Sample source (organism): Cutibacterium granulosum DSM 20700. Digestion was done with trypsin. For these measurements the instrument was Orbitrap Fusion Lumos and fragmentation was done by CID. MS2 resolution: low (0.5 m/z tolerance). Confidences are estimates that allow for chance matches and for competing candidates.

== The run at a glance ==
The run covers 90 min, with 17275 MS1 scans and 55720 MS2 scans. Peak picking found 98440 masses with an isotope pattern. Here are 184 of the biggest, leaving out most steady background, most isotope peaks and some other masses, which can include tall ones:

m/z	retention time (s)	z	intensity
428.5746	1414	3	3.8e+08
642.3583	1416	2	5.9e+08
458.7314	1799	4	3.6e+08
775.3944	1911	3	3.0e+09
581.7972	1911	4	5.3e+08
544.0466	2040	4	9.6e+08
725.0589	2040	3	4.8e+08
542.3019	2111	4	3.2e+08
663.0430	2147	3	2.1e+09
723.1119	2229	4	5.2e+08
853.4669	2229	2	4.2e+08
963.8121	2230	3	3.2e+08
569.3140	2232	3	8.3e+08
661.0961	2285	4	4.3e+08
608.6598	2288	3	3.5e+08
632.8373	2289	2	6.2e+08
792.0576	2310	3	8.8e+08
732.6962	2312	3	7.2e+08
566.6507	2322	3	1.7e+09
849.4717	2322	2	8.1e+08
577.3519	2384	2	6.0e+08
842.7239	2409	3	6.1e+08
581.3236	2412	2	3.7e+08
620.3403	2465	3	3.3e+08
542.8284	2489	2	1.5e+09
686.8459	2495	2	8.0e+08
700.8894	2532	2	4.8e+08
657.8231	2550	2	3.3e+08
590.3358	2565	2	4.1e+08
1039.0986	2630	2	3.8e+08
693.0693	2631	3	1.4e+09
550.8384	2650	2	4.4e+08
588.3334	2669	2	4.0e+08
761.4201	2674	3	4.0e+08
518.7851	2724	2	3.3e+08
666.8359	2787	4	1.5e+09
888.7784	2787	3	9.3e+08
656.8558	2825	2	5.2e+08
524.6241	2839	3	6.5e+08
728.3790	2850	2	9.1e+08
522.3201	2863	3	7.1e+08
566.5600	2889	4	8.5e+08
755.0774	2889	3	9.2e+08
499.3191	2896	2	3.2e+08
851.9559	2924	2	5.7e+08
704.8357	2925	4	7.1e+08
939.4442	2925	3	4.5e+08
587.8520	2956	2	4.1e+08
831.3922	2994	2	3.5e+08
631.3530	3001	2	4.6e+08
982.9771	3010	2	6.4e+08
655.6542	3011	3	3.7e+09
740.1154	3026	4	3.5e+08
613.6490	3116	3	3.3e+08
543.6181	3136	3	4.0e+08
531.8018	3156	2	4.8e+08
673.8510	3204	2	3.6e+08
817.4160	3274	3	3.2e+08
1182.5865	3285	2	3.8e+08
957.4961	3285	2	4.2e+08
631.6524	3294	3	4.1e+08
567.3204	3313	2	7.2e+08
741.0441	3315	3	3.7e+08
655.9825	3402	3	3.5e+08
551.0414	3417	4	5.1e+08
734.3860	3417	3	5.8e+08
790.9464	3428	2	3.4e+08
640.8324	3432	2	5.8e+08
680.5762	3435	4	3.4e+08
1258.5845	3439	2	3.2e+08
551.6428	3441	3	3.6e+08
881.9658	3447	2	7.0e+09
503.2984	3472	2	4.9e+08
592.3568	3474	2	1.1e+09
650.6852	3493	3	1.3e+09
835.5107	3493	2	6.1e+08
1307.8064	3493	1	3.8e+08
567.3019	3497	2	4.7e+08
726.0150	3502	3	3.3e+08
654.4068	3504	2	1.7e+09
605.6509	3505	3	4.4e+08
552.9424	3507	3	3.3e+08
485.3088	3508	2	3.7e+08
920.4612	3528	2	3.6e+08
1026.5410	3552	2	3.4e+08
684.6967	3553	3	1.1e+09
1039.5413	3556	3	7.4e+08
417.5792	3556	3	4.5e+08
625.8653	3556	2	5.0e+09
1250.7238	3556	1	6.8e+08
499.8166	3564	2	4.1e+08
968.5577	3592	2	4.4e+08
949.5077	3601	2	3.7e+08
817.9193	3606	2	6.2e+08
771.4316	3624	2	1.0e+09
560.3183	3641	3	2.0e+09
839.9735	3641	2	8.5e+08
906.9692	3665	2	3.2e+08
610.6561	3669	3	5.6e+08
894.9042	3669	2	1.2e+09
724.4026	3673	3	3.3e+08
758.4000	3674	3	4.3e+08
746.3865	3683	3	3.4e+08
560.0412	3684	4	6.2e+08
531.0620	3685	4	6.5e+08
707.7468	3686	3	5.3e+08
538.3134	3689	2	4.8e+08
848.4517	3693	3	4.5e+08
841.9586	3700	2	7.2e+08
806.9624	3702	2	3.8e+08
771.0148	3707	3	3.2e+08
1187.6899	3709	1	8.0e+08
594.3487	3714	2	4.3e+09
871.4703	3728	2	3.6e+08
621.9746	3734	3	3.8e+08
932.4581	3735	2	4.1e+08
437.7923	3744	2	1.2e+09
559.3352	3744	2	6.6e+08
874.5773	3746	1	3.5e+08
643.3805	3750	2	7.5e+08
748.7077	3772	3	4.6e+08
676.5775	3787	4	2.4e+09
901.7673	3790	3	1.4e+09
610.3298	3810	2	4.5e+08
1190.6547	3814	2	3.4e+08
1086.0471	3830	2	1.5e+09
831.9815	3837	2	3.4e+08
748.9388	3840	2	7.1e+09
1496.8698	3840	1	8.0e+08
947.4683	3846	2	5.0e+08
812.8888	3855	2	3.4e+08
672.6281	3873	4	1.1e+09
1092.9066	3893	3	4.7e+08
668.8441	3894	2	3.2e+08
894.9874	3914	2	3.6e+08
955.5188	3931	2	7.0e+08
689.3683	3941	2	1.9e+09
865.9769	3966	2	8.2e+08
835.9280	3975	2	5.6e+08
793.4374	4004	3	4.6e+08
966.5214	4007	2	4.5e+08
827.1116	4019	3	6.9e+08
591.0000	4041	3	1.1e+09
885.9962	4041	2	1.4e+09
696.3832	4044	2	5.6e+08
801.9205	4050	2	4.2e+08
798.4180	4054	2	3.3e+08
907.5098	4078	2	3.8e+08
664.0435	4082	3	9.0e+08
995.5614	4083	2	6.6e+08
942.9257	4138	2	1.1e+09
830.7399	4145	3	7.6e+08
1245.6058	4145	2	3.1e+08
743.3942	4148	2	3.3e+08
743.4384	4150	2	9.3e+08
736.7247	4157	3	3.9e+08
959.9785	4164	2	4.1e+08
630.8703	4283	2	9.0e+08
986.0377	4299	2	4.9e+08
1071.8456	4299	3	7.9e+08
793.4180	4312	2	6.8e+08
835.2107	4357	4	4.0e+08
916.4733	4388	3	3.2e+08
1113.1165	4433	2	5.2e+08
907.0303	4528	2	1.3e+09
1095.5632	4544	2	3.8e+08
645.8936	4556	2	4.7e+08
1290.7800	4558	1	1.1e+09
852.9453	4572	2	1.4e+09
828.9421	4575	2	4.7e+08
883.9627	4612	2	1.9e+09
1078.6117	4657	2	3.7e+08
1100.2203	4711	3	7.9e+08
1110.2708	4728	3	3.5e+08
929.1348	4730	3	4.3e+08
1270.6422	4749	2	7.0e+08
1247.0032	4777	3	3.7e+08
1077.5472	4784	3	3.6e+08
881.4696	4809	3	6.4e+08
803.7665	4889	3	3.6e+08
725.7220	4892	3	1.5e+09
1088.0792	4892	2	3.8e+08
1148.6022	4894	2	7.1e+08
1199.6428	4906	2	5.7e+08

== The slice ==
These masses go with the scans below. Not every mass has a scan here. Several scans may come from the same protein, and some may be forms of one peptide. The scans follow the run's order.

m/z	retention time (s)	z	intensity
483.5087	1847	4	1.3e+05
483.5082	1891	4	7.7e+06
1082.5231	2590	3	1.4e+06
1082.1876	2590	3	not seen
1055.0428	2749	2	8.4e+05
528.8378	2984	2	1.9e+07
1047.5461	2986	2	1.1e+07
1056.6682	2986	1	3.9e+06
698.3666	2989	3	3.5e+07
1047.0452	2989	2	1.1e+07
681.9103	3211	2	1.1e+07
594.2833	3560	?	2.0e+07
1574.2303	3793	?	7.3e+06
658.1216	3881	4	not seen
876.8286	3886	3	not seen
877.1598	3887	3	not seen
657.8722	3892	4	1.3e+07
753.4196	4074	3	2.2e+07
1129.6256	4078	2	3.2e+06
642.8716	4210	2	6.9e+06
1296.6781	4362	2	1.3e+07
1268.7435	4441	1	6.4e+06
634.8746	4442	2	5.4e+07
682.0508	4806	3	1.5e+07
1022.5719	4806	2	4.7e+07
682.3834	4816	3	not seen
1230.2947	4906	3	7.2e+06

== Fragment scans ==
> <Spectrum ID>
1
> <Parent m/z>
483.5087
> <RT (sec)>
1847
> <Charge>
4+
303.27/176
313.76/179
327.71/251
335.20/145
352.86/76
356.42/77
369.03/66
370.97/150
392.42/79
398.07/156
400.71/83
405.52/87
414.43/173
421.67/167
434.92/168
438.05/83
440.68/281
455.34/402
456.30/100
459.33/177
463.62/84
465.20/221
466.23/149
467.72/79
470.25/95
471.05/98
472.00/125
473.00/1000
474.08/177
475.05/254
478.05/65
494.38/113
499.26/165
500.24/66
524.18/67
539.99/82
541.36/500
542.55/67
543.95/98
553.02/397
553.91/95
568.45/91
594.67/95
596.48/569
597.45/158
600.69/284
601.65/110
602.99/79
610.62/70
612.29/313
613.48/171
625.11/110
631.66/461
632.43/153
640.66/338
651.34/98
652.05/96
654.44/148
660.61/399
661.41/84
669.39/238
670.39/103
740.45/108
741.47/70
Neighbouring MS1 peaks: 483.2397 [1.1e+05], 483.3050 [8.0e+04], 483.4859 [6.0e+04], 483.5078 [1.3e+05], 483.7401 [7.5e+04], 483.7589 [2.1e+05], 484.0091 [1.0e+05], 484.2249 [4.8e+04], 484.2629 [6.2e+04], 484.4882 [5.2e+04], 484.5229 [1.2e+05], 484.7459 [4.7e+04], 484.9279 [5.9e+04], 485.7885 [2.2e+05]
Matches: {"KWPSLGASC(cam)PSHVHLVR": "very high"}
From: Protoporphyrinogen oxidase (L860_00435, A0A9X5LUH0)
Explained peaks:
m/z 524.18: y4
m/z 473.00: y8++
m/z 553.02: y9++ +C(cam)
m/z 596.48: y10++ +S
m/z 631.66: y11++ +A
m/z 660.61: y12++ +G
m/z 499.26: b4
m/z 612.29: b5 +L
m/z 669.39: b6 +G
m/z 740.45: b7 +A
m/z 414.43: b8++ +S
m/z 494.38: b9++ +C(cam)
m/z 651.34: b6-H2O or y12-H2O++
m/z 500.24: b4 isotope
m/z 670.39: b6 isotope

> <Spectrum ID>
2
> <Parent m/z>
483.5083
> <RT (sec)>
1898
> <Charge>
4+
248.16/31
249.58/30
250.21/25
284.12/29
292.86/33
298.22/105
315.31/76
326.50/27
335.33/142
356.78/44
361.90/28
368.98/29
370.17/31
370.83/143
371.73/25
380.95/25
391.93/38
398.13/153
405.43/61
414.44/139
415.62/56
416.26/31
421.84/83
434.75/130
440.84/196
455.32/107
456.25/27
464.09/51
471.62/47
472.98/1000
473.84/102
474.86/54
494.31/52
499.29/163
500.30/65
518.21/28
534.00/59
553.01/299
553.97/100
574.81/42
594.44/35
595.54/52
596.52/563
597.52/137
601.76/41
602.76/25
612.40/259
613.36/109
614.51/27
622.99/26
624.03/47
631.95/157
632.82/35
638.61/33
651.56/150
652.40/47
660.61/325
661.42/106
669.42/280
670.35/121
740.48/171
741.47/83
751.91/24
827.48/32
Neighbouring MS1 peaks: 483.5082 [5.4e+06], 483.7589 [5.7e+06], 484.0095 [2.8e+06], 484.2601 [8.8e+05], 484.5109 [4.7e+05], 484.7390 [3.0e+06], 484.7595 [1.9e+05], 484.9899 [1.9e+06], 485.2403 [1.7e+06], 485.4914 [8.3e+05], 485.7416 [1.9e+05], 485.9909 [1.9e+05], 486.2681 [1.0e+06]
The same precursor as scan 1. Recurring here: scan 1's b7, b8++, b9++, y8++, y9++, y10++, y11++ and y12++.
Matches: {"KWPSLGASC(cam)PSHVHLVR": "very high"}
From: Protoporphyrinogen oxidase (L860_00435, A0A9X5LUH0)
Explained peaks:
m/z 472.98: y8++
m/z 553.01: y9++ +C(cam)
m/z 596.52: y10++ +S
m/z 398.13: y10+++
m/z 631.95: y11++ +A
m/z 421.84: y11+++
m/z 660.61: y12++ +G
m/z 440.84: y12+++
m/z 315.31: b2 +KW
m/z 499.29: b4 +PS
m/z 612.40: b5 +L
m/z 669.42: b6 +G
m/z 335.33: b6++
m/z 740.48: b7 +A
m/z 370.83: b7++
m/z 827.48: b8 +S
m/z 414.44: b8++
m/z 494.31: b9++ +C(cam)
m/z 298.22: b2-NH3
m/z 651.56: y12-H2O++ or b6-H2O
m/z 500.30: b4 isotope
m/z 613.36: b5 isotope
m/z 670.35: b6 isotope
m/z 741.47: b7 isotope

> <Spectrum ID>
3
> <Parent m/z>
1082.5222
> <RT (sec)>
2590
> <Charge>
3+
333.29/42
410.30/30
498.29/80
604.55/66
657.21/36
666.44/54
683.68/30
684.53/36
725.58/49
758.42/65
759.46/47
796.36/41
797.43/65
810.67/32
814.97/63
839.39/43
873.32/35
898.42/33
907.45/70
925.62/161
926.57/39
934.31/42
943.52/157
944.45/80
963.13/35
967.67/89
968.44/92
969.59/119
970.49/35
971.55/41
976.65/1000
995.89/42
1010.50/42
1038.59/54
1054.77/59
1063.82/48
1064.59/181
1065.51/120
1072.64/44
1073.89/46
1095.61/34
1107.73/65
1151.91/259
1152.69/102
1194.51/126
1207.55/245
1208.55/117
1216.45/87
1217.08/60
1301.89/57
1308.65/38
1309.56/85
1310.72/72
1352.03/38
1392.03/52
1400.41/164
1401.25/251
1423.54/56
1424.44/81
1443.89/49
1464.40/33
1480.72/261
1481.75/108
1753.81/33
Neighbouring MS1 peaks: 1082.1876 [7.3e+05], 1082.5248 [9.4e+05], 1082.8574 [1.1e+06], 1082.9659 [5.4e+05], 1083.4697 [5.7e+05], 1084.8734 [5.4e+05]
Matches: {"SISASPTGLEPGASPTTAGAAN(deam)VPTPDGHDAQGGR": "moderate", "SISASPTGLEPGASPTTAGAANVPTPDGHDAQGGR isolated at M+1": "very low"}
From: Protoporphyrinogen oxidase (L860_00435, A0A9X5LUH0)
Explained peaks, taking the likeliest candidate:
m/z 797.43: y8
m/z 1207.55: y12
m/z 995.89: y21++
m/z 1151.91: y25++
m/z 1301.89: y28++ +GLE
m/z 1400.41: y30++ +PT
m/z 934.31: y30+++
m/z 943.52: b10
m/z 1753.81: b20
m/z 796.36: b9-H2O
m/z 925.62: b10-H2O
m/z 1216.45: y26++ or b27-H2O++
m/z 926.57: b10-H2O isotope
m/z 944.45: b10 isotope
m/z 1208.55: y12 isotope

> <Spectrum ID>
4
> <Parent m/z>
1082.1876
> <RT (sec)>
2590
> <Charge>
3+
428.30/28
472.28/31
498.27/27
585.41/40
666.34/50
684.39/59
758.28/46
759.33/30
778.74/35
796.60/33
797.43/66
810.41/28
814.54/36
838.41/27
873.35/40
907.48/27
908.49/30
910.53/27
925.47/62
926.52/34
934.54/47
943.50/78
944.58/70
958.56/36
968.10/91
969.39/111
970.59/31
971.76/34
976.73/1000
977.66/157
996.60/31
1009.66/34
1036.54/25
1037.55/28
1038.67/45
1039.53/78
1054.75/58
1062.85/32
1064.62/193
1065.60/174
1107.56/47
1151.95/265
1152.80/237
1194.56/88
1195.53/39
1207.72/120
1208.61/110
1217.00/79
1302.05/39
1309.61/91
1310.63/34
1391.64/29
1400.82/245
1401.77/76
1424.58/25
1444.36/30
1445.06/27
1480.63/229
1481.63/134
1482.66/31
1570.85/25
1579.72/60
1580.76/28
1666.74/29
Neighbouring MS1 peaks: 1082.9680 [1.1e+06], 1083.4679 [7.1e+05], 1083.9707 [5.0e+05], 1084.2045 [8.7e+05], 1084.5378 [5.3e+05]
Matches: {"SISASPTGLEPGASPTTAGAANVPTPDGHDAQGGR": "low"}
From: Protoporphyrinogen oxidase (L860_00435, A0A9X5LUH0), if the peptide is right
Explained peaks:
m/z 797.43: y8
m/z 1207.72: y12
m/z 810.41: y17++
m/z 1151.95: y25++
m/z 814.54: b9
m/z 943.50: b10 +E
m/z 428.30: b5-H2O
m/z 925.47: b10-H2O
m/z 926.52: b10-H2O isotope
m/z 1208.61: y12 isotope

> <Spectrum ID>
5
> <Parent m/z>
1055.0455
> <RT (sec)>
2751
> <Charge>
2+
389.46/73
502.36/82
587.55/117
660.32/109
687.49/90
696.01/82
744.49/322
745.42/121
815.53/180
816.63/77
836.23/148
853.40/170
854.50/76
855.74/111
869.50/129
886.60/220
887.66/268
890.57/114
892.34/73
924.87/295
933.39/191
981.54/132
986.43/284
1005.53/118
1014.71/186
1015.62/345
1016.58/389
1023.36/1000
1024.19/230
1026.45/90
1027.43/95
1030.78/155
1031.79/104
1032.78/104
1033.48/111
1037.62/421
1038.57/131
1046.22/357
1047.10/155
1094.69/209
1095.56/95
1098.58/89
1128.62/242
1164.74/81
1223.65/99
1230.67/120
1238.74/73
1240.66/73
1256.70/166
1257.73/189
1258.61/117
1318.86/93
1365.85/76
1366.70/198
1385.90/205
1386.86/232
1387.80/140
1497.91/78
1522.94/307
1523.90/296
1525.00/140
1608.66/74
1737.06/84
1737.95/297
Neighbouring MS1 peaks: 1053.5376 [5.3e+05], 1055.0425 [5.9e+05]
Matches: {"M(ox)PQTLHEQIEAAGGQILTR": "very high"}
From: Protoporphyrinogen oxidase (L860_00435, A0A9X5LUH0)
Explained peaks:
m/z 389.46: y3 +LTR
m/z 502.36: y4 +I
m/z 687.49: y6 +GQ
m/z 744.49: y7 +G
m/z 815.53: y8 +A
m/z 886.60: y9 +A
m/z 1015.62: y10 +E
m/z 1128.62: y11 +I
m/z 1256.70: y12 +Q
m/z 1385.90: y13 +E
m/z 1522.94: y14 +H
m/z 1737.06: y16 +TL
m/z 933.39: y17++ +Q
m/z 587.55: b5
m/z 853.40: b7 +HE
m/z 981.54: b8 +Q
m/z 1094.69: b9 +I
m/z 1223.65: b10 +E
m/z 1365.85: b12 +AA
m/z 1238.74: y12-H2O
m/z 836.23: b7-NH3
m/z 1046.22: precursor-H2O++
m/z 745.42: y7 isotope
m/z 816.63: y8 isotope
m/z 854.50: b7 isotope
m/z 1095.56: b9 isotope
m/z 1523.90: y14 isotope

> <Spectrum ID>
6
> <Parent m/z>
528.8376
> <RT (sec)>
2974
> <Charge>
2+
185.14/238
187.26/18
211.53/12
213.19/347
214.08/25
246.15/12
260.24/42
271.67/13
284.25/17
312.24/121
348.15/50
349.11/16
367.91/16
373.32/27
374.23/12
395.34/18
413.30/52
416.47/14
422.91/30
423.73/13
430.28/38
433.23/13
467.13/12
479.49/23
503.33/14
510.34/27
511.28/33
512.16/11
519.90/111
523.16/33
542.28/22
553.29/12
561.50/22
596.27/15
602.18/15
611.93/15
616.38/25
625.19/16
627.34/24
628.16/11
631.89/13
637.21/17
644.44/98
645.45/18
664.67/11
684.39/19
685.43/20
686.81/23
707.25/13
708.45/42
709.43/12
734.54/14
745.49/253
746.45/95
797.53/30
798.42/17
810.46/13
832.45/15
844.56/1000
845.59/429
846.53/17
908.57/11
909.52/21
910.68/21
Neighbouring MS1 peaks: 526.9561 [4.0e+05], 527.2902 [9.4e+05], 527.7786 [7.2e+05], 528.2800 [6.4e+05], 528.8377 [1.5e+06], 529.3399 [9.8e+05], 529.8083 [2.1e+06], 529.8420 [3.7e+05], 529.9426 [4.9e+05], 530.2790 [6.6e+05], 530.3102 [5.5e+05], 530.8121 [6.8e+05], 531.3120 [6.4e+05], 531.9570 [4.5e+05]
Matches: {"VIVTDVGILK": "very high"}
From: Nicotinate-nucleotide--dimethylbenzimidazole phosphoribosyltransferase (cobT, U1GED3)
Explained peaks:
m/z 260.24: y2 +LK
m/z 373.32: y3 +I
m/z 430.28: y4 +G
m/z 644.44: y6 +DV
m/z 745.49: y7 +T
m/z 844.56: y8 +V
m/z 422.91: y8++
m/z 479.49: y9++ +I
m/z 213.19: b2 +VI
m/z 312.24: b3 +V
m/z 797.53: b8
m/z 910.68: b9 +L
m/z 510.34: b5-H2O
m/z 185.14: a2
m/z 519.90: precursor-H2O++
m/z 645.45: y6 isotope
m/z 746.45: y7 isotope
m/z 798.42: b8 isotope
m/z 845.59: y8 isotope

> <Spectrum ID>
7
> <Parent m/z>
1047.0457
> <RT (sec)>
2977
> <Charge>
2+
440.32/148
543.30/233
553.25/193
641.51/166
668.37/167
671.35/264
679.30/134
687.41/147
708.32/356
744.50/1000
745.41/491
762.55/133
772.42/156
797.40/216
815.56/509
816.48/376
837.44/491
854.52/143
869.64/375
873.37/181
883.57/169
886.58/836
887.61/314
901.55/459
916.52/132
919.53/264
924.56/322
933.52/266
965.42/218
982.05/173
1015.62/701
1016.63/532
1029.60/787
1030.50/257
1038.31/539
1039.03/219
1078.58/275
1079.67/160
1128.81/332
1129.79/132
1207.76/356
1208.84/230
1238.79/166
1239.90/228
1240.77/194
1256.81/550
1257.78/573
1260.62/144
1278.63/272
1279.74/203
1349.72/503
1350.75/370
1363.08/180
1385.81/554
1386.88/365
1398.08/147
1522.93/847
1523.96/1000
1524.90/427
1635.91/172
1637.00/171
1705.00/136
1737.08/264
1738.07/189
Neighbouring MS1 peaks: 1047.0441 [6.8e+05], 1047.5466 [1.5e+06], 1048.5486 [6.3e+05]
Relative to scan 5, the neutral mass is about 16.00 Da lighter. The peaks in common include that scan's y8, y9, y10, y11, y12, y13, y14 and y16. Shifted by that mass: scan 5's b7 to 837.44, b8 to 965.42, b9 to 1078.58, b10 to 1207.76, b12 to 1349.72.
Matches: {"MPQTLHEQIEAAGGQILTR": "very high"}
From: Protoporphyrinogen oxidase (L860_00435, A0A9X5LUH0)
Explained peaks:
m/z 687.41: y6
m/z 744.50: y7 +G
m/z 815.56: y8 +A
m/z 886.58: y9 +A
m/z 1015.62: y10 +E
m/z 1128.81: y11 +I
m/z 1256.81: y12 +Q
m/z 1385.81: y13 +E
m/z 1522.93: y14 +H
m/z 1635.91: y15 +L
m/z 1737.08: y16 +T
m/z 708.32: b6
m/z 837.44: b7 +E
m/z 965.42: b8 +Q
m/z 1078.58: b9 +I
m/z 1207.76: b10 +E
m/z 1278.63: b11 +A
m/z 1349.72: b12 +A
m/z 1705.00: b16
m/z 1238.79: y12-H2O
m/z 440.32: b4-H2O
m/z 553.25: b5-H2O
m/z 1260.62: b11-H2O
m/z 543.30: a5
m/z 1038.31: precursor-H2O++
m/z 745.41: y7 isotope
m/z 887.61: y9 isotope
m/z 1016.63: y10 isotope
m/z 1079.67: b9 isotope
m/z 1129.79: y11 isotope
m/z 1208.84: b10 isotope
m/z 1279.74: b11 isotope
m/z 1350.75: b12 isotope
m/z 1386.88: y13 isotope
m/z 1523.96: y14 isotope
m/z 1637.00: y15 isotope
m/z 1738.07: y16 isotope

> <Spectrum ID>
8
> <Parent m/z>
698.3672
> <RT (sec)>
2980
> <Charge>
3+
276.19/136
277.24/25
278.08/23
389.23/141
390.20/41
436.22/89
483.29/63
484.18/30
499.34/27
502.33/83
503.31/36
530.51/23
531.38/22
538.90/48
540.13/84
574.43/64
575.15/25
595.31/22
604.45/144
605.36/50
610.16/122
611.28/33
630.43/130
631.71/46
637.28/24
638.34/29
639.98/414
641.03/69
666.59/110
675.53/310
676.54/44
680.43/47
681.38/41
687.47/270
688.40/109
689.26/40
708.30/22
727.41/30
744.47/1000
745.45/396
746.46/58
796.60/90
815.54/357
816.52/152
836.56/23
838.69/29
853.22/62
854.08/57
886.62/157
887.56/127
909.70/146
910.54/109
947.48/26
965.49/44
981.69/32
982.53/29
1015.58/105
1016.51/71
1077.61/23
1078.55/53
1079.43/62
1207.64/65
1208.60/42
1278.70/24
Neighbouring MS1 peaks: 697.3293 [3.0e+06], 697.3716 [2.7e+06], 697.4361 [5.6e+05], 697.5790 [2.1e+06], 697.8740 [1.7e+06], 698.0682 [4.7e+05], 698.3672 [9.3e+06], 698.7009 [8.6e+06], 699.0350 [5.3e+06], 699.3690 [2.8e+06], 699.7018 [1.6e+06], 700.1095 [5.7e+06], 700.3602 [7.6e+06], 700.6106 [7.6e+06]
Same neutral mass as scan 7, at another charge and at about the same time. Shared peaks include that scan's b9, b10, b11, y6, y7, y8, y9 and y10.
Matches: {"MPQTLHEQIEAAGGQILTR": "very high"}
From: Protoporphyrinogen oxidase (L860_00435, A0A9X5LUH0)
Explained peaks:
m/z 276.19: y2 +TR
m/z 389.23: y3 +L
m/z 502.33: y4 +I
m/z 630.43: y5 +Q
m/z 687.47: y6 +G
m/z 744.47: y7 +G
m/z 815.54: y8 +A
m/z 886.62: y9 +A
m/z 1015.58: y10 +E
m/z 981.69: y18++
m/z 708.30: b6
m/z 965.49: b8 +EQ
m/z 483.29: b8++
m/z 1078.55: b9 +I
m/z 1207.64: b10 +E
m/z 604.45: b10++
m/z 1278.70: b11 +A
m/z 639.98: b11++
m/z 675.53: b12++ +A
m/z 796.60: b15++ +GGQ
m/z 909.70: b17++ +IL
m/z 727.41: y7-NH3
m/z 499.34: y10-H2O++
m/z 947.48: b8-H2O
m/z 666.59: b12-H2O++
m/z 680.43: a6
m/z 540.13: b9++ or y15-H2O+++
m/z 390.20: y3 isotope
m/z 503.31: y4 isotope
m/z 688.40: y6 isotope
m/z 745.45: y7 isotope
m/z 816.52: y8 isotope
m/z 1016.51: y10 isotope
m/z 1208.60: b10 isotope

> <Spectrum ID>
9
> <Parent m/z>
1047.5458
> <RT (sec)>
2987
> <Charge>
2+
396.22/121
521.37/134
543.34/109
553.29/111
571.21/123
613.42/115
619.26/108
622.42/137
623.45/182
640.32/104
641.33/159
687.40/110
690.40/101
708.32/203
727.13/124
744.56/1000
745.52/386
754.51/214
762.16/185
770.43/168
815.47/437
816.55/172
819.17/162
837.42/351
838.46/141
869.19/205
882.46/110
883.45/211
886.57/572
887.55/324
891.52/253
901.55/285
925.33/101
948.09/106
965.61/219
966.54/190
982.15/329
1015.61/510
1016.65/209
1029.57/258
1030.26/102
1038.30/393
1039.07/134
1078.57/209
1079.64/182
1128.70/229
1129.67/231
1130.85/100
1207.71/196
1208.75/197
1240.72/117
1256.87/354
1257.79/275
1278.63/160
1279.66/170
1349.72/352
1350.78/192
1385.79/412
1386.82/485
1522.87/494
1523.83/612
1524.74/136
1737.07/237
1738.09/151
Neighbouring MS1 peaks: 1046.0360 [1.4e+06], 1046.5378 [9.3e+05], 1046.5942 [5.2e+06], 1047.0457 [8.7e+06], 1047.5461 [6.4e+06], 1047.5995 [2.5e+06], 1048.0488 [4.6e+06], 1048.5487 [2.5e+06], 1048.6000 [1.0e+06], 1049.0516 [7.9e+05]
Matches: {"MPQTLHEQIEAAGGQILTR isolated at M+1": "moderate", "MPQTLHEQ(deam)IEAAGGQILTR": "very low"}
From: Protoporphyrinogen oxidase (L860_00435, A0A9X5LUH0)
Explained peaks, taking the likeliest candidate:
m/z 687.40: y6
m/z 744.56: y7 +G
m/z 815.47: y8 +A
m/z 886.57: y9 +A
m/z 1015.61: y10 +E
m/z 1128.70: y11 +I
m/z 1256.87: y12 +Q
m/z 1385.79: y13 +E
m/z 1522.87: y14 +H
m/z 762.16: y14++
m/z 1737.07: y16 +TL
m/z 869.19: y16++
m/z 571.21: b5
m/z 708.32: b6 +H
m/z 837.42: b7 +E
m/z 965.61: b8 +Q
m/z 1078.57: b9 +I
m/z 1207.71: b10 +E
m/z 1278.63: b11 +A
m/z 1349.72: b12 +A
m/z 613.42: y5-NH3
m/z 553.29: b5-H2O
m/z 690.40: b6-H2O
m/z 543.34: a5
m/z 1038.30: precursor-H2O++
m/z 745.52: y7 isotope
m/z 816.55: y8 isotope
m/z 838.46: b7 isotope
m/z 887.55: y9 isotope
m/z 1016.65: y10 isotope
m/z 1257.79: y12 isotope
m/z 1350.78: b12 isotope
m/z 1738.09: y16 isotope

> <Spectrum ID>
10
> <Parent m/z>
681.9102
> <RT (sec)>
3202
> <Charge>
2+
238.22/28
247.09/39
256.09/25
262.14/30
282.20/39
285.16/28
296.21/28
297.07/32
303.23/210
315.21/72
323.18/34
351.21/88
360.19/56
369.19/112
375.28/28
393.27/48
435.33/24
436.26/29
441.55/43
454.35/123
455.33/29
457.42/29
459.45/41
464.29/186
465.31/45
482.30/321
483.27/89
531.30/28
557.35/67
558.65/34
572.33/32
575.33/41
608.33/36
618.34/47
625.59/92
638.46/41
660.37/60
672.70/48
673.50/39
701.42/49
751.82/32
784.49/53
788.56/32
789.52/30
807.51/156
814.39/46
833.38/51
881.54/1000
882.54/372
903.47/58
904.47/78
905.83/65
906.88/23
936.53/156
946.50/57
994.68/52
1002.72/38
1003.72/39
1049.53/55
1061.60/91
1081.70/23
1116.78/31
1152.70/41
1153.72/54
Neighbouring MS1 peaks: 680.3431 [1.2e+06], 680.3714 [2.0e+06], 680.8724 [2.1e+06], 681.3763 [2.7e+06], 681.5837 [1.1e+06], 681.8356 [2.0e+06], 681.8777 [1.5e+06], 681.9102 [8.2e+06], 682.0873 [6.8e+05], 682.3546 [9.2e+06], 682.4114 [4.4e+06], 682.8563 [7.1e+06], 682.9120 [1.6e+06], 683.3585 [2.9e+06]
Matches: {"LPASLPPQSLLAR": "very high"}
From: Nicotinate-nucleotide--dimethylbenzimidazole phosphoribosyltransferase (cobT, U1GED3)
Explained peaks:
m/z 784.49: y7
m/z 881.54: y8 +P
m/z 994.68: y9 +L
m/z 1081.70: y10 +S
m/z 1152.70: y11 +A
m/z 625.59: y12++ +P
m/z 282.20: b3 +LPA
m/z 369.19: b4 +S
m/z 482.30: b5 +L
m/z 351.21: b4-H2O
m/z 464.29: b5-H2O
m/z 454.35: a5 or y4-H2O
m/z 483.27: b5 isotope
m/z 882.54: y8 isotope

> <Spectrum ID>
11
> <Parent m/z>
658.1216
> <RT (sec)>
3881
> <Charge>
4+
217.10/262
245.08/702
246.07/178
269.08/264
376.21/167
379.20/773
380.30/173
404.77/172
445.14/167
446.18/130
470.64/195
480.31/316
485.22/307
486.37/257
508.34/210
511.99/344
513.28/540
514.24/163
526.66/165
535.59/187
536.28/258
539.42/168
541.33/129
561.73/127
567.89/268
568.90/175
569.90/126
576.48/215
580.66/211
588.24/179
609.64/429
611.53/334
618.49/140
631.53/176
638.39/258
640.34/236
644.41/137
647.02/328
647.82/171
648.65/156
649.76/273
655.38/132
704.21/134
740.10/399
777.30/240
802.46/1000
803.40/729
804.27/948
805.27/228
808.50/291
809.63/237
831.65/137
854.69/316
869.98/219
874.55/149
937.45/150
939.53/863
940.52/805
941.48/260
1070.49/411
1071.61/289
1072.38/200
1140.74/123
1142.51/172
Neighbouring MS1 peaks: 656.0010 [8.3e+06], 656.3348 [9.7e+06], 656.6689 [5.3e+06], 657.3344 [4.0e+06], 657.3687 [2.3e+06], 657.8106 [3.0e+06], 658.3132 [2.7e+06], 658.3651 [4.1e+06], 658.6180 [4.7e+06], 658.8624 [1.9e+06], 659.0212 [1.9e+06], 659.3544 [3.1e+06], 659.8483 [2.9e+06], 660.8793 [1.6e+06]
Matches: {"LEKVPGLALTGAWASGSGIGALVPHAR isolated at M+1": "high"}
From: Protoporphyrinogen oxidase (L860_00435, A0A9X5LUH0)
Explained peaks:
m/z 480.31: y4
m/z 567.89: y12++
m/z 611.53: y13++ +S
m/z 647.02: y14++ +A
m/z 740.10: y15++ +W
m/z 804.27: y17++ +GA
m/z 854.69: y18++ +T
m/z 631.53: y20+++ +AL
m/z 808.50: b8
m/z 404.77: b8++
m/z 511.99: b10++ +LT
m/z 802.46: y8-H2O
m/z 539.42: y11++ or a5

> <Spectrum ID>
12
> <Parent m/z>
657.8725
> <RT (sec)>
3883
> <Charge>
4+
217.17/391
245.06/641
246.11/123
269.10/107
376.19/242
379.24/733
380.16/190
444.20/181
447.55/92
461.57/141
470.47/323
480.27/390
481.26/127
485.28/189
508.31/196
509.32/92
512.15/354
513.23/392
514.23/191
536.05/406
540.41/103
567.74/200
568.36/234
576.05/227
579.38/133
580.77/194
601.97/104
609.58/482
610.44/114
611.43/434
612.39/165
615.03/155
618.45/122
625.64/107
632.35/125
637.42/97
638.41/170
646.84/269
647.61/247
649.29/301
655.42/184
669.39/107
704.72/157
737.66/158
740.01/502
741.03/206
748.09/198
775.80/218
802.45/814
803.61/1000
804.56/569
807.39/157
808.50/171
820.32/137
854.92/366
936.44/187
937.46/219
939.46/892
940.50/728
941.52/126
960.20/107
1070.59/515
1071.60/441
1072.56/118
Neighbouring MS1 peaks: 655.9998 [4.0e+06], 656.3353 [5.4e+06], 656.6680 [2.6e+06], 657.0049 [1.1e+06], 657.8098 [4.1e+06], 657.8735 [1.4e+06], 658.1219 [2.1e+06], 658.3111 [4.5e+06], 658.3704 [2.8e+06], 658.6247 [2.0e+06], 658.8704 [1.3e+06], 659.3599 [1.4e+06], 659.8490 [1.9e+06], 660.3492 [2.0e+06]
Matches: {"LEKVPGLALTGAWASGSGIGALVPHAR": "very high"}
From: Protoporphyrinogen oxidase (L860_00435, A0A9X5LUH0)
Explained peaks:
m/z 480.27: y4
m/z 579.38: y5 +V
m/z 611.43: y13++
m/z 646.84: y14++ +A
m/z 740.01: y15++ +W
m/z 775.80: y16++ +A
m/z 854.92: y18++ +TG
m/z 470.47: b4
m/z 808.50: b8
m/z 461.57: b9++ +L
m/z 512.15: b10++ +T
m/z 540.41: b11++ +G
m/z 576.05: b12++ +A
m/z 704.72: b14++ +WA
m/z 748.09: b15++ +S
m/z 802.45: y8-H2O
m/z 960.20: b21-H2O++
m/z 820.32: y8 or b17++
m/z 481.26: y4 isotope

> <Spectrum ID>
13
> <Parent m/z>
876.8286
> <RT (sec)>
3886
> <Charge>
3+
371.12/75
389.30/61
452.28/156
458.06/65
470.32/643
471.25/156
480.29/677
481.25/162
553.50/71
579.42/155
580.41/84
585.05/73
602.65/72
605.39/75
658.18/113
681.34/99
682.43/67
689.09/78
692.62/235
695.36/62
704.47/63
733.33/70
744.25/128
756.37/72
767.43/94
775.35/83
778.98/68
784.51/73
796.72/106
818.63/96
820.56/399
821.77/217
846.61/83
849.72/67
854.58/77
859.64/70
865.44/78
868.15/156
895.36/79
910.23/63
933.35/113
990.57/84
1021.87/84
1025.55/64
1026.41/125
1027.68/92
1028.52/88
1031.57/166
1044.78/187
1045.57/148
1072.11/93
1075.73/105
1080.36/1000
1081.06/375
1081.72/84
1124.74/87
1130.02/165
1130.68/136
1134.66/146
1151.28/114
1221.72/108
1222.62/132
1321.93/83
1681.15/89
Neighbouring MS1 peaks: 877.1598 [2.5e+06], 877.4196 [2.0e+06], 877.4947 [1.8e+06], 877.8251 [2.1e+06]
Same neutral mass as scan 12, in a different charge state and at about the same time. The peaks in common include scan 12's b4, b14++, y4, y5, y16++ and y18++.
Matches: {"LEKVPGLALTGAWASGSGIGALVPHAR": "very high"}
From: Protoporphyrinogen oxidase (L860_00435, A0A9X5LUH0)
Explained peaks:
m/z 480.29: y4
m/z 579.42: y5 +V
m/z 820.56: y8 +GAL
m/z 990.57: y10 +GI
m/z 1134.66: y12 +GS
m/z 1221.72: y13 +S
m/z 775.35: y16++ +AWA
m/z 854.58: y18++ +TG
m/z 1031.57: y22++
m/z 1080.36: y23++ +P
m/z 1130.02: y24++ +V
m/z 371.12: b3 +LEK
m/z 470.32: b4 +V
m/z 704.47: b14++
m/z 1025.55: b22++
m/z 452.28: b4-H2O
m/z 695.36: b14-H2O++
m/z 471.25: b4 isotope
m/z 481.25: y4 isotope

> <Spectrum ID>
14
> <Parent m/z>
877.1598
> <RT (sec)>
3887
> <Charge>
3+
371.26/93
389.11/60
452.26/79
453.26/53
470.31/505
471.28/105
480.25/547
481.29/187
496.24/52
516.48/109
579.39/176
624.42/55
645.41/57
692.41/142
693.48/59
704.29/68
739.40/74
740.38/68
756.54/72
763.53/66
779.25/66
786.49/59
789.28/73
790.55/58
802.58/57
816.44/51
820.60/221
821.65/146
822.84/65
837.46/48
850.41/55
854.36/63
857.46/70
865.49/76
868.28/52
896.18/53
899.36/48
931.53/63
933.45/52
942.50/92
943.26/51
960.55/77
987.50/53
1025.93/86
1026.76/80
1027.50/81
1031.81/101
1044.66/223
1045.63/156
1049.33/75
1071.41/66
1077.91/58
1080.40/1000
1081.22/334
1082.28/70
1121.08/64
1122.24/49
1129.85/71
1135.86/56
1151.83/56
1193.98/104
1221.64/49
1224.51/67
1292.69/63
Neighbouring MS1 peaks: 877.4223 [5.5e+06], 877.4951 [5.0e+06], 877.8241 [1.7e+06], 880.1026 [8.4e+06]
Matches: {"LEKVPGLALTGAWASGSGIGALVPHAR isolated at M+1": "very high"}
From: Protoporphyrinogen oxidase (L860_00435, A0A9X5LUH0)
Explained peaks:
m/z 480.25: y4
m/z 579.39: y5 +V
m/z 692.41: y6 +L
m/z 763.53: y7 +A
m/z 1221.64: y13
m/z 1292.69: y14 +A
m/z 1031.81: y22++
m/z 1080.40: y23++ +P
m/z 1129.85: y24++ +V
m/z 1193.98: y25++ +K
m/z 371.26: b3 +LEK
m/z 470.31: b4 +V
m/z 624.42: b6 +PG
m/z 1025.93: b22++
m/z 452.26: b4-H2O
m/z 790.55: b8-H2O
m/z 471.28: b4 isotope
m/z 481.29: y4 isotope
m/z 693.48: y6 isotope

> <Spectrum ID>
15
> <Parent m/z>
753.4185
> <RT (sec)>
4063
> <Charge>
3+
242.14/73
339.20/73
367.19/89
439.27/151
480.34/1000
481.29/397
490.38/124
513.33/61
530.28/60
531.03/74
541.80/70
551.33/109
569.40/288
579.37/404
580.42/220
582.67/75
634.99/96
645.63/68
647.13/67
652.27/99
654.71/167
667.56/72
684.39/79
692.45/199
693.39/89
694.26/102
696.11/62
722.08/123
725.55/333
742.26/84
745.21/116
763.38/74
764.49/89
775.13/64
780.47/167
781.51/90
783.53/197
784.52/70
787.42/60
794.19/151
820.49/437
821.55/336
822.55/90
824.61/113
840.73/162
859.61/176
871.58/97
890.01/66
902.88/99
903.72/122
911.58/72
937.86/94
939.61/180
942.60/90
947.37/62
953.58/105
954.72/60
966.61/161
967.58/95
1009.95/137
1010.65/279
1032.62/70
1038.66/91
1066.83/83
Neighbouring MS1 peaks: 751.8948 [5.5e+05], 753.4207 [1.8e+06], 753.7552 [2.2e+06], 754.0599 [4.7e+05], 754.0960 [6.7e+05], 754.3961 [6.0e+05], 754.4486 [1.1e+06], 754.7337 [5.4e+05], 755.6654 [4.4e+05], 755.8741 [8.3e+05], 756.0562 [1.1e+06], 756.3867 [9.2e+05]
Against scan 12, the neutral mass is about 370.23 Da lighter. The peaks in common include that scan's y4, y5 and y14++.
Matches: {"VPGLALTGAWASGSGIGALVPHAR": "high"}
From: Protoporphyrinogen oxidase (L860_00435, A0A9X5LUH0)
Explained peaks:
m/z 480.34: y4
m/z 579.37: y5 +V
m/z 692.45: y6 +L
m/z 820.49: y8 +GA
m/z 647.13: y14++
m/z 367.19: b4
m/z 551.33: b6 +AL
m/z 780.47: b9 +TGA
m/z 966.61: b10 +W
m/z 634.99: b14++
m/z 840.73: b19++
m/z 890.01: b20++ +V
m/z 775.13: b18-H2O++
m/z 481.29: y4 isotope
m/z 693.39: y6 isotope
m/z 781.51: b9 isotope
m/z 967.58: b10 isotope

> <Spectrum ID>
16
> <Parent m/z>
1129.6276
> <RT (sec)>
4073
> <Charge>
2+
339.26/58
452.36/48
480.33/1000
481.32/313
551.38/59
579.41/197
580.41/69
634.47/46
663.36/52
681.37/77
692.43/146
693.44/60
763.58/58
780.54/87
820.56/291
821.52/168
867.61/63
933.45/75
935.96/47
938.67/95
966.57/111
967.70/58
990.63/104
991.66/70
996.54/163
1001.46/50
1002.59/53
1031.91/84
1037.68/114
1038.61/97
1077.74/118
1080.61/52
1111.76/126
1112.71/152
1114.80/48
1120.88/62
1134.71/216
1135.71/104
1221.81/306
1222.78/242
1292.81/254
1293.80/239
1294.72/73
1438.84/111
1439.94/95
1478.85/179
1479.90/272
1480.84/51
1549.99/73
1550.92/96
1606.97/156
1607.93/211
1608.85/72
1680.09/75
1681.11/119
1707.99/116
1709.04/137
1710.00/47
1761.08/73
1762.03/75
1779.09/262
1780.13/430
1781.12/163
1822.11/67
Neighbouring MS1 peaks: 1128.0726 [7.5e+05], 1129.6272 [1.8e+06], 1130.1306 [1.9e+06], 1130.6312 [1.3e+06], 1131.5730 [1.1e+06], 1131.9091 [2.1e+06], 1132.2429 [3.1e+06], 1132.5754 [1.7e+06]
The same neutral mass as scan 15, in a different charge state and at about the same time. Recurring here: that scan's b6, b9, b10, y4, y5, y6 and y8.
Matches: {"VPGLALTGAWASGSGIGALVPHAR": "very high"}
From: Protoporphyrinogen oxidase (L860_00435, A0A9X5LUH0)
Explained peaks:
m/z 480.33: y4
m/z 579.41: y5 +V
m/z 692.43: y6 +L
m/z 763.58: y7 +A
m/z 820.56: y8 +G
m/z 990.63: y10 +GI
m/z 1077.74: y11 +S
m/z 1134.71: y12 +G
m/z 1221.81: y13 +S
m/z 1292.81: y14 +A
m/z 1478.85: y15 +W
m/z 1549.99: y16 +A
m/z 1606.97: y17 +G
m/z 1707.99: y18 +T
m/z 1031.91: y22++
m/z 551.38: b6
m/z 780.54: b9 +TGA
m/z 966.57: b10 +W
m/z 1037.68: b11 +A
m/z 1438.84: b16
m/z 1680.09: b19 +GAL
m/z 1779.09: b20 +V
m/z 634.47: b7-H2O
m/z 1761.08: b20-H2O
m/z 339.26: a4
m/z 681.37: a8
m/z 938.67: a10
m/z 1120.88: precursor-H2O++
m/z 481.32: y4 isotope
m/z 580.41: y5 isotope
m/z 693.44: y6 isotope
m/z 821.52: y8 isotope
m/z 967.70: b10 isotope
m/z 991.66: y10 isotope
m/z 1135.71: y12 isotope
m/z 1222.78: y13 isotope
m/z 1293.80: y14 isotope
m/z 1439.94: b16 isotope
m/z 1709.04: y18 isotope
m/z 1762.03: b20-H2O isotope

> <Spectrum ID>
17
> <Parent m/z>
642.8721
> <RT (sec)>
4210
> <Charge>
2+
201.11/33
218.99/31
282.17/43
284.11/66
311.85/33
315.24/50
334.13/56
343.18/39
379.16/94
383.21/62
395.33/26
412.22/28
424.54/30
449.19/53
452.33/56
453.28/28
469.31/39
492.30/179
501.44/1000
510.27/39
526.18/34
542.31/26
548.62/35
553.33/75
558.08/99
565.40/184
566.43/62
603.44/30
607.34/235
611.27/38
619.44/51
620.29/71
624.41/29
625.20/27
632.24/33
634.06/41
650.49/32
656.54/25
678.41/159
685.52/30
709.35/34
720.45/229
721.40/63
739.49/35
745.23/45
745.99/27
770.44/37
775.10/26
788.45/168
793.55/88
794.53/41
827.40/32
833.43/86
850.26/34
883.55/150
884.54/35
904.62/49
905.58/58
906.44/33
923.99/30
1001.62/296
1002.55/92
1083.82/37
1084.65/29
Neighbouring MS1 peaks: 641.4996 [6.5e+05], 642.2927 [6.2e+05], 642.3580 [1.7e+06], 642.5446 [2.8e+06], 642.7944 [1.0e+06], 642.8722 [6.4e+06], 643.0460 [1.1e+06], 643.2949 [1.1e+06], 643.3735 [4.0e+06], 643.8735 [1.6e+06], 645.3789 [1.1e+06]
Matches: {"LGLPALLDLGM(ox)R": "very high"}
From: Nicotinate-nucleotide--dimethylbenzimidazole phosphoribosyltransferase (cobT, U1GED3)
Explained peaks:
m/z 379.16: y3 +GM(ox)R
m/z 492.30: y4 +L
m/z 607.34: y5 +D
m/z 720.45: y6 +L
m/z 833.43: y7 +L
m/z 904.62: y8 +A
m/z 1001.62: y9 +P
m/z 501.44: y9++
m/z 558.08: y10++ +L
m/z 452.33: b5
m/z 565.40: b6 +L
m/z 678.41: b7 +L
m/z 793.55: b8 +D
m/z 650.49: a7
m/z 566.43: b6 isotope
m/z 721.40: y6 isotope
m/z 794.53: b8 isotope
m/z 1002.55: y9 isotope

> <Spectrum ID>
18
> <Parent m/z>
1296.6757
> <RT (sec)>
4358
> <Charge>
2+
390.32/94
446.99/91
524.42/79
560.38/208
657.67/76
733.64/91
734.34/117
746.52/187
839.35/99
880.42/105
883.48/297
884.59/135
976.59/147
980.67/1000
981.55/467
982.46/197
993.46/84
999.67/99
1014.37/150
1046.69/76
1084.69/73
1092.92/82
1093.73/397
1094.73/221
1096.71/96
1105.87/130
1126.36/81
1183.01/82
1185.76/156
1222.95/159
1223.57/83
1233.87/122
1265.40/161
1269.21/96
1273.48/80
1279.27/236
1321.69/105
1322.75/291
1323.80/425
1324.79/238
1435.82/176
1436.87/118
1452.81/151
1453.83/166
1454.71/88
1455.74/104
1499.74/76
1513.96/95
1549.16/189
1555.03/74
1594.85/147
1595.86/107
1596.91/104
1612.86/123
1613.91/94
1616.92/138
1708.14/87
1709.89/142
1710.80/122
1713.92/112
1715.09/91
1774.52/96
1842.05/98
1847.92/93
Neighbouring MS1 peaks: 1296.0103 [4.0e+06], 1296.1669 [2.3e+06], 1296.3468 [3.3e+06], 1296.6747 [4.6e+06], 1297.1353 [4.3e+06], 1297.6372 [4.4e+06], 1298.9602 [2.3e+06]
Matches: unknown

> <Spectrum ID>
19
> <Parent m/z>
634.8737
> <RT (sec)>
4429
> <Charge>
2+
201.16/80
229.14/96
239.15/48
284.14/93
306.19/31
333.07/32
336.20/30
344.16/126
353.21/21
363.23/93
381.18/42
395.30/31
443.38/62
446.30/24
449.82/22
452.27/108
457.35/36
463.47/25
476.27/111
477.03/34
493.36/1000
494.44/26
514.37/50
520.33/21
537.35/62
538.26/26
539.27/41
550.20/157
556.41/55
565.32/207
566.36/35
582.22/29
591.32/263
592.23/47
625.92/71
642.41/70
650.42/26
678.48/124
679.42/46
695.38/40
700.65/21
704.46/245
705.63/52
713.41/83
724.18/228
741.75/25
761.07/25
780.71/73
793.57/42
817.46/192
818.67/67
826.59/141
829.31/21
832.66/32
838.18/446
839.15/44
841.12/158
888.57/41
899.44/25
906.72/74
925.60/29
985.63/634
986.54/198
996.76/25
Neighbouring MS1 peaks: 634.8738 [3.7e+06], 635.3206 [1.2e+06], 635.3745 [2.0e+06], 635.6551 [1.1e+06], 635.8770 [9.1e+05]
Relative to scan 17, this peptide measures about 16.00 Da lighter. Recurring here: that scan's b5, b6, b7 and b8. Moved by the same mass: that scan's y4 to 476.27, y5 to 591.32, y6 to 704.46, y7 to 817.46, y9 to 985.63.
Matches: {"LGLPALLDLGMR": "very high"}
From: Nicotinate-nucleotide--dimethylbenzimidazole phosphoribosyltransferase (cobT, U1GED3)
Explained peaks:
m/z 306.19: y2 +MR
m/z 476.27: y4 +LG
m/z 591.32: y5 +D
m/z 704.46: y6 +L
m/z 817.46: y7 +L
m/z 985.63: y9 +PA
m/z 493.36: y9++
m/z 284.14: b3 +LGL
m/z 381.18: b4 +P
m/z 452.27: b5 +A
m/z 565.32: b6 +L
m/z 678.48: b7 +L
m/z 793.57: b8 +D
m/z 906.72: b9 +L
m/z 537.35: a6
m/z 363.23: y3 or b4-H2O
m/z 625.92: precursor-H2O++
m/z 566.36: b6 isotope
m/z 592.23: y5 isotope
m/z 679.42: b7 isotope
m/z 705.63: y6 isotope
m/z 986.54: y9 isotope

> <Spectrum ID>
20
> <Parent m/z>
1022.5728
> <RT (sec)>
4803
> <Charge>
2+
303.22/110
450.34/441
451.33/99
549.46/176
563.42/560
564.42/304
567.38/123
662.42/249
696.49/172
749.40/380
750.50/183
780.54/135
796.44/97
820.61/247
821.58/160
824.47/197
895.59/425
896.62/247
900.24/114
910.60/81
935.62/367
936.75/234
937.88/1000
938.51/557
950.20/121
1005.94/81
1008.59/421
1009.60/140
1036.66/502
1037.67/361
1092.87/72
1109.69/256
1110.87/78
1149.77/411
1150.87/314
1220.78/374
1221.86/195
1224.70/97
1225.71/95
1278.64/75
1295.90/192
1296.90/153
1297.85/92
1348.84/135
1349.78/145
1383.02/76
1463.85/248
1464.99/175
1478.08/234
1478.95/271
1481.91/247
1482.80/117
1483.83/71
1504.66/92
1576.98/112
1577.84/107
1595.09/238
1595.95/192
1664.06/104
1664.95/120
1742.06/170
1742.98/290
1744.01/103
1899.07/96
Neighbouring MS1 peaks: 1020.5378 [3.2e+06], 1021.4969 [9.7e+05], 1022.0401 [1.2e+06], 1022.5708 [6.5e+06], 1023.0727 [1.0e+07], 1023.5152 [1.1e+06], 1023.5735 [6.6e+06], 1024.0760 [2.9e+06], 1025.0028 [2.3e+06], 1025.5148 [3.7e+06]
Matches: {"AVPLSVEQALTDASVLFGVK": "very high"}
From: Protoporphyrinogen oxidase (L860_00435, A0A9X5LUH0)
Explained peaks:
m/z 303.22: y3 +GVK
m/z 450.34: y4 +F
m/z 563.42: y5 +L
m/z 662.42: y6 +V
m/z 749.40: y7 +S
m/z 820.61: y8 +A
m/z 935.62: y9 +D
m/z 1036.66: y10 +T
m/z 1149.77: y11 +L
m/z 1220.78: y12 +A
m/z 1348.84: y13 +Q
m/z 1576.98: y15 +VE
m/z 1664.06: y16 +S
m/z 937.88: y18++ +PL
m/z 567.38: b6
m/z 696.49: b7 +E
m/z 824.47: b8 +Q
m/z 895.59: b9 +A
m/z 1008.59: b10 +L
m/z 1109.69: b11 +T
m/z 1224.70: b12 +D
m/z 1295.90: b13 +A
m/z 1383.02: b14 +S
m/z 1481.91: b15 +V
m/z 1595.09: b16 +L
m/z 1742.06: b17 +F
m/z 549.46: b6-H2O
m/z 1092.87: b11-NH3
m/z 1278.64: b13-NH3
m/z 1463.85: b15-H2O
m/z 451.33: y4 isotope
m/z 750.50: y7 isotope
m/z 821.58: y8 isotope
m/z 896.62: b9 isotope
m/z 936.75: y9 isotope
m/z 1009.60: b10 isotope
m/z 1037.67: y10 isotope
m/z 1110.87: b11 isotope
m/z 1150.87: y11 isotope
m/z 1221.86: y12 isotope
m/z 1296.90: b13 isotope
m/z 1464.99: b15-H2O isotope
m/z 1482.80: b15 isotope
m/z 1577.84: y15 isotope
m/z 1595.95: b16 isotope
m/z 1664.95: y16 isotope

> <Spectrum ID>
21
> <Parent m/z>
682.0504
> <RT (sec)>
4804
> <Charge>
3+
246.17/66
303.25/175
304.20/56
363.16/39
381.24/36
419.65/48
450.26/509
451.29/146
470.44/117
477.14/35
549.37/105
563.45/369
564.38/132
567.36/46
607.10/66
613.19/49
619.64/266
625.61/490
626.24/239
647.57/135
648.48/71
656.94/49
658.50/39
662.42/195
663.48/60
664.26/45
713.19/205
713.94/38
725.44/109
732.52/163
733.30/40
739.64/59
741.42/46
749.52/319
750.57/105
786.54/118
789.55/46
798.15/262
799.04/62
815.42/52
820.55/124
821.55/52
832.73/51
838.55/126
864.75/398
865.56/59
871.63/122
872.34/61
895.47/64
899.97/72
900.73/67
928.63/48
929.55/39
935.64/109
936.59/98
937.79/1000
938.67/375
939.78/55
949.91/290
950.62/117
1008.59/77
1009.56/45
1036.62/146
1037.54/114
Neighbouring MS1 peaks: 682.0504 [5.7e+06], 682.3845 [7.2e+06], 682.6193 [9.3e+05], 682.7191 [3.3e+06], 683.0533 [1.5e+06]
Same neutral mass as scan 20, at another charge and at about the same time. Recurring here: scan 20's y4, y5, y6, y7, y8, y9, y10 and y18++.
Matches: {"AVPLSVEQALTDASVLFGVK": "very high"}
From: Protoporphyrinogen oxidase (L860_00435, A0A9X5LUH0)
Explained peaks:
m/z 246.17: y2 +VK
m/z 303.25: y3 +G
m/z 450.26: y4 +F
m/z 563.45: y5 +L
m/z 662.42: y6 +V
m/z 749.52: y7 +S
m/z 820.55: y8 +A
m/z 935.64: y9 +D
m/z 1036.62: y10 +T
m/z 739.64: y14++
m/z 832.73: y16++ +SV
m/z 937.79: y18++ +PL
m/z 381.24: b4
m/z 567.36: b6 +SV
m/z 895.47: b9 +EQA
m/z 1008.59: b10 +L
m/z 741.42: b15++
m/z 798.15: b16++ +L
m/z 871.63: b17++ +F
m/z 949.91: b19++ +GV
m/z 549.37: b6-H2O
m/z 732.52: y7-NH3 or b15-H2O++
m/z 451.29: y4 isotope
m/z 564.38: y5 isotope
m/z 663.48: y6 isotope
m/z 750.57: y7 isotope
m/z 821.55: y8 isotope
m/z 1009.56: b10 isotope
m/z 1037.54: y10 isotope

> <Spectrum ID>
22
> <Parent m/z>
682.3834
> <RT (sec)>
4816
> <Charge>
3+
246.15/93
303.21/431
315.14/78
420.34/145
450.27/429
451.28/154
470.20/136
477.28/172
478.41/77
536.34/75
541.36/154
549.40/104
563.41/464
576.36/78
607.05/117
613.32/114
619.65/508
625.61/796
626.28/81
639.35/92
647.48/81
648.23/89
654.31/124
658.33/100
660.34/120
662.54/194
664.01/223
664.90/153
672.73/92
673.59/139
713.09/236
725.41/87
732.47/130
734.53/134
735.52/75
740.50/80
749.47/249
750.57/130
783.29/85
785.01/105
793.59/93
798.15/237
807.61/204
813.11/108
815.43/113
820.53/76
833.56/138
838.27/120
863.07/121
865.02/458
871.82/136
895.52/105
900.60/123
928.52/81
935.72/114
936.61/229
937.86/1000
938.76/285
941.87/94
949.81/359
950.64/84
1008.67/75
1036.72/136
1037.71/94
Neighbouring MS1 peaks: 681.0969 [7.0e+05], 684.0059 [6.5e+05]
Matches: {"AVPLSVEQALTDASVLFGVK isolated at M+1": "very high"}
From: Protoporphyrinogen oxidase (L860_00435, A0A9X5LUH0)
Explained peaks:
m/z 246.15: y2 +VK
m/z 303.21: y3 +G
m/z 450.27: y4 +F
m/z 563.41: y5 +L
m/z 662.54: y6 +V
m/z 749.47: y7 +S
m/z 820.53: y8 +A
m/z 1036.72: y10 +TD
m/z 937.86: y18++
m/z 895.52: b9
m/z 1008.67: b10 +L
m/z 613.32: b12++ +TD
m/z 798.15: b16++
m/z 949.81: b19++ +FGV
m/z 549.40: b6-H2O
m/z 639.35: b13-H2O++
m/z 732.47: y7-NH3 or b15-H2O++
m/z 451.28: y4 isotope
m/z 750.57: y7 isotope
m/z 1037.71: y10 isotope

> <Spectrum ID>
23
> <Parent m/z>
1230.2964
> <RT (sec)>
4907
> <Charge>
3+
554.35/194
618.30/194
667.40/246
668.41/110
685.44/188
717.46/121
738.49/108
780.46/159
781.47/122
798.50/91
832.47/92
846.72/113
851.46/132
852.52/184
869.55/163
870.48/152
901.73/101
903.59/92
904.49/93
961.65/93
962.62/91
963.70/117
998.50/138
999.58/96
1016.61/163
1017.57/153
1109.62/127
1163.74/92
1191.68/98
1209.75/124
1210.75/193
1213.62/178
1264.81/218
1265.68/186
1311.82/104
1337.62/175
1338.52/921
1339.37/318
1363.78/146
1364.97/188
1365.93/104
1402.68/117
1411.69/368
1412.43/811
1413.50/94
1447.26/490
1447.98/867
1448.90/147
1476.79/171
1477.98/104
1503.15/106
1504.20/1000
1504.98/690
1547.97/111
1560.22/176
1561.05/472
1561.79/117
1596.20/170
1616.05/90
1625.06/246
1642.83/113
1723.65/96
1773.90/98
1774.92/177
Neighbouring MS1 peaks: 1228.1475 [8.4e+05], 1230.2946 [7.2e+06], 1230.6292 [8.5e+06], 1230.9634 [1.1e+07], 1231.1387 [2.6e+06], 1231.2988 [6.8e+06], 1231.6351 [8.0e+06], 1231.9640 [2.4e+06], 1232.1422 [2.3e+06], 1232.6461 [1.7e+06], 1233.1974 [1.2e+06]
Matches: {"LGEGSGAILAFPIVQAAAHIMAEMTTFDEVGVTDVK": "high"}
From: Nicotinate-nucleotide--dimethylbenzimidazole phosphoribosyltransferase (cobT, U1GED3)
Explained peaks:
m/z 618.30: y6
m/z 717.46: y7 +V
m/z 846.72: y8 +E
m/z 961.65: y9 +D
m/z 1209.75: y11 +TF
m/z 1337.62: y25++
m/z 1503.15: y28++ +LAF
m/z 685.44: b8
m/z 798.50: b9 +L
m/z 869.55: b10 +A
m/z 1016.61: b11 +F
m/z 1364.97: b27++
m/z 1191.68: y11-H2O
m/z 554.35: b7-H2O
m/z 667.40: b8-H2O
m/z 780.46: b9-H2O
m/z 851.46: b10-H2O
m/z 668.41: b8-H2O isotope

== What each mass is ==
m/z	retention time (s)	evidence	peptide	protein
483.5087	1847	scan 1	KWPSLGASC(cam)PSHVHLVR	Protoporphyrinogen oxidase (A0A9X5LUH0)
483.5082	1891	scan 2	KWPSLGASC(cam)PSHVHLVR	Protoporphyrinogen oxidase (A0A9X5LUH0)
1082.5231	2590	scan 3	SISASPTGLEPGASPTTAGAAN(deam)VPTPDGHDAQGGR (uncertain)	Protoporphyrinogen oxidase (A0A9X5LUH0)
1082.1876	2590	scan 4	SISASPTGLEPGASPTTAGAANVPTPDGHDAQGGR (uncertain)	Protoporphyrinogen oxidase (A0A9X5LUH0), if the peptide is right
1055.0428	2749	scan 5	M(ox)PQTLHEQIEAAGGQILTR	Protoporphyrinogen oxidase (A0A9X5LUH0)
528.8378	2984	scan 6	VIVTDVGILK	cobT
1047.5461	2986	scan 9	MPQTLHEQIEAAGGQILTR isolated at M+1 (uncertain)	Protoporphyrinogen oxidase (A0A9X5LUH0)
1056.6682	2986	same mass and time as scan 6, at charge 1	VIVTDVGILK	cobT
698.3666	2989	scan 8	MPQTLHEQIEAAGGQILTR	Protoporphyrinogen oxidase (A0A9X5LUH0)
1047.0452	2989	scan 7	MPQTLHEQIEAAGGQILTR	Protoporphyrinogen oxidase (A0A9X5LUH0)
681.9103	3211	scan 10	LPASLPPQSLLAR	cobT
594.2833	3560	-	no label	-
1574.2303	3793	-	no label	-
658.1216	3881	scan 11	LEKVPGLALTGAWASGSGIGALVPHAR isolated at M+1	Protoporphyrinogen oxidase (A0A9X5LUH0)
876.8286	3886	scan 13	LEKVPGLALTGAWASGSGIGALVPHAR	Protoporphyrinogen oxidase (A0A9X5LUH0)
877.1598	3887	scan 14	LEKVPGLALTGAWASGSGIGALVPHAR isolated at M+1	Protoporphyrinogen oxidase (A0A9X5LUH0)
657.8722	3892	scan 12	LEKVPGLALTGAWASGSGIGALVPHAR	Protoporphyrinogen oxidase (A0A9X5LUH0)
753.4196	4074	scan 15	VPGLALTGAWASGSGIGALVPHAR	Protoporphyrinogen oxidase (A0A9X5LUH0)
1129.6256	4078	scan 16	VPGLALTGAWASGSGIGALVPHAR	Protoporphyrinogen oxidase (A0A9X5LUH0)
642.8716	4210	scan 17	LGLPALLDLGM(ox)R	cobT
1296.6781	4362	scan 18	no label	-
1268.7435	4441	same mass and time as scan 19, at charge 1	LGLPALLDLGMR	cobT
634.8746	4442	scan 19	LGLPALLDLGMR	cobT
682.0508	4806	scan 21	AVPLSVEQALTDASVLFGVK	Protoporphyrinogen oxidase (A0A9X5LUH0)
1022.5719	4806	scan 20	AVPLSVEQALTDASVLFGVK	Protoporphyrinogen oxidase (A0A9X5LUH0)
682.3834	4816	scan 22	AVPLSVEQALTDASVLFGVK isolated at M+1	Protoporphyrinogen oxidase (A0A9X5LUH0)
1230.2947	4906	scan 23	LGEGSGAILAFPIVQAAAHIMAEMTTFDEVGVTDVK	cobT

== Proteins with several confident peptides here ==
- Scans 1, 2, 3, 5, 7, 8, 9, 11, 12, 13, 14, 15, 16, 20, 21 and 22: 6 peptides of Protoporphyrinogen oxidase (L860_00435, A0A9X5LUH0). These scans cover residues 219-237, 242-276, 379-395, 405-424 and 460-486 of its 493 residues. Scan 4 may belong here too.
- Scans 6, 10, 17, 19 and 23: 4 peptides of Nicotinate-nucleotide--dimethylbenzimidazole phosphoribosyltransferase (cobT, U1GED3). These scans cover residues 5-17, 121-130 and 316-363 of its 384 residues.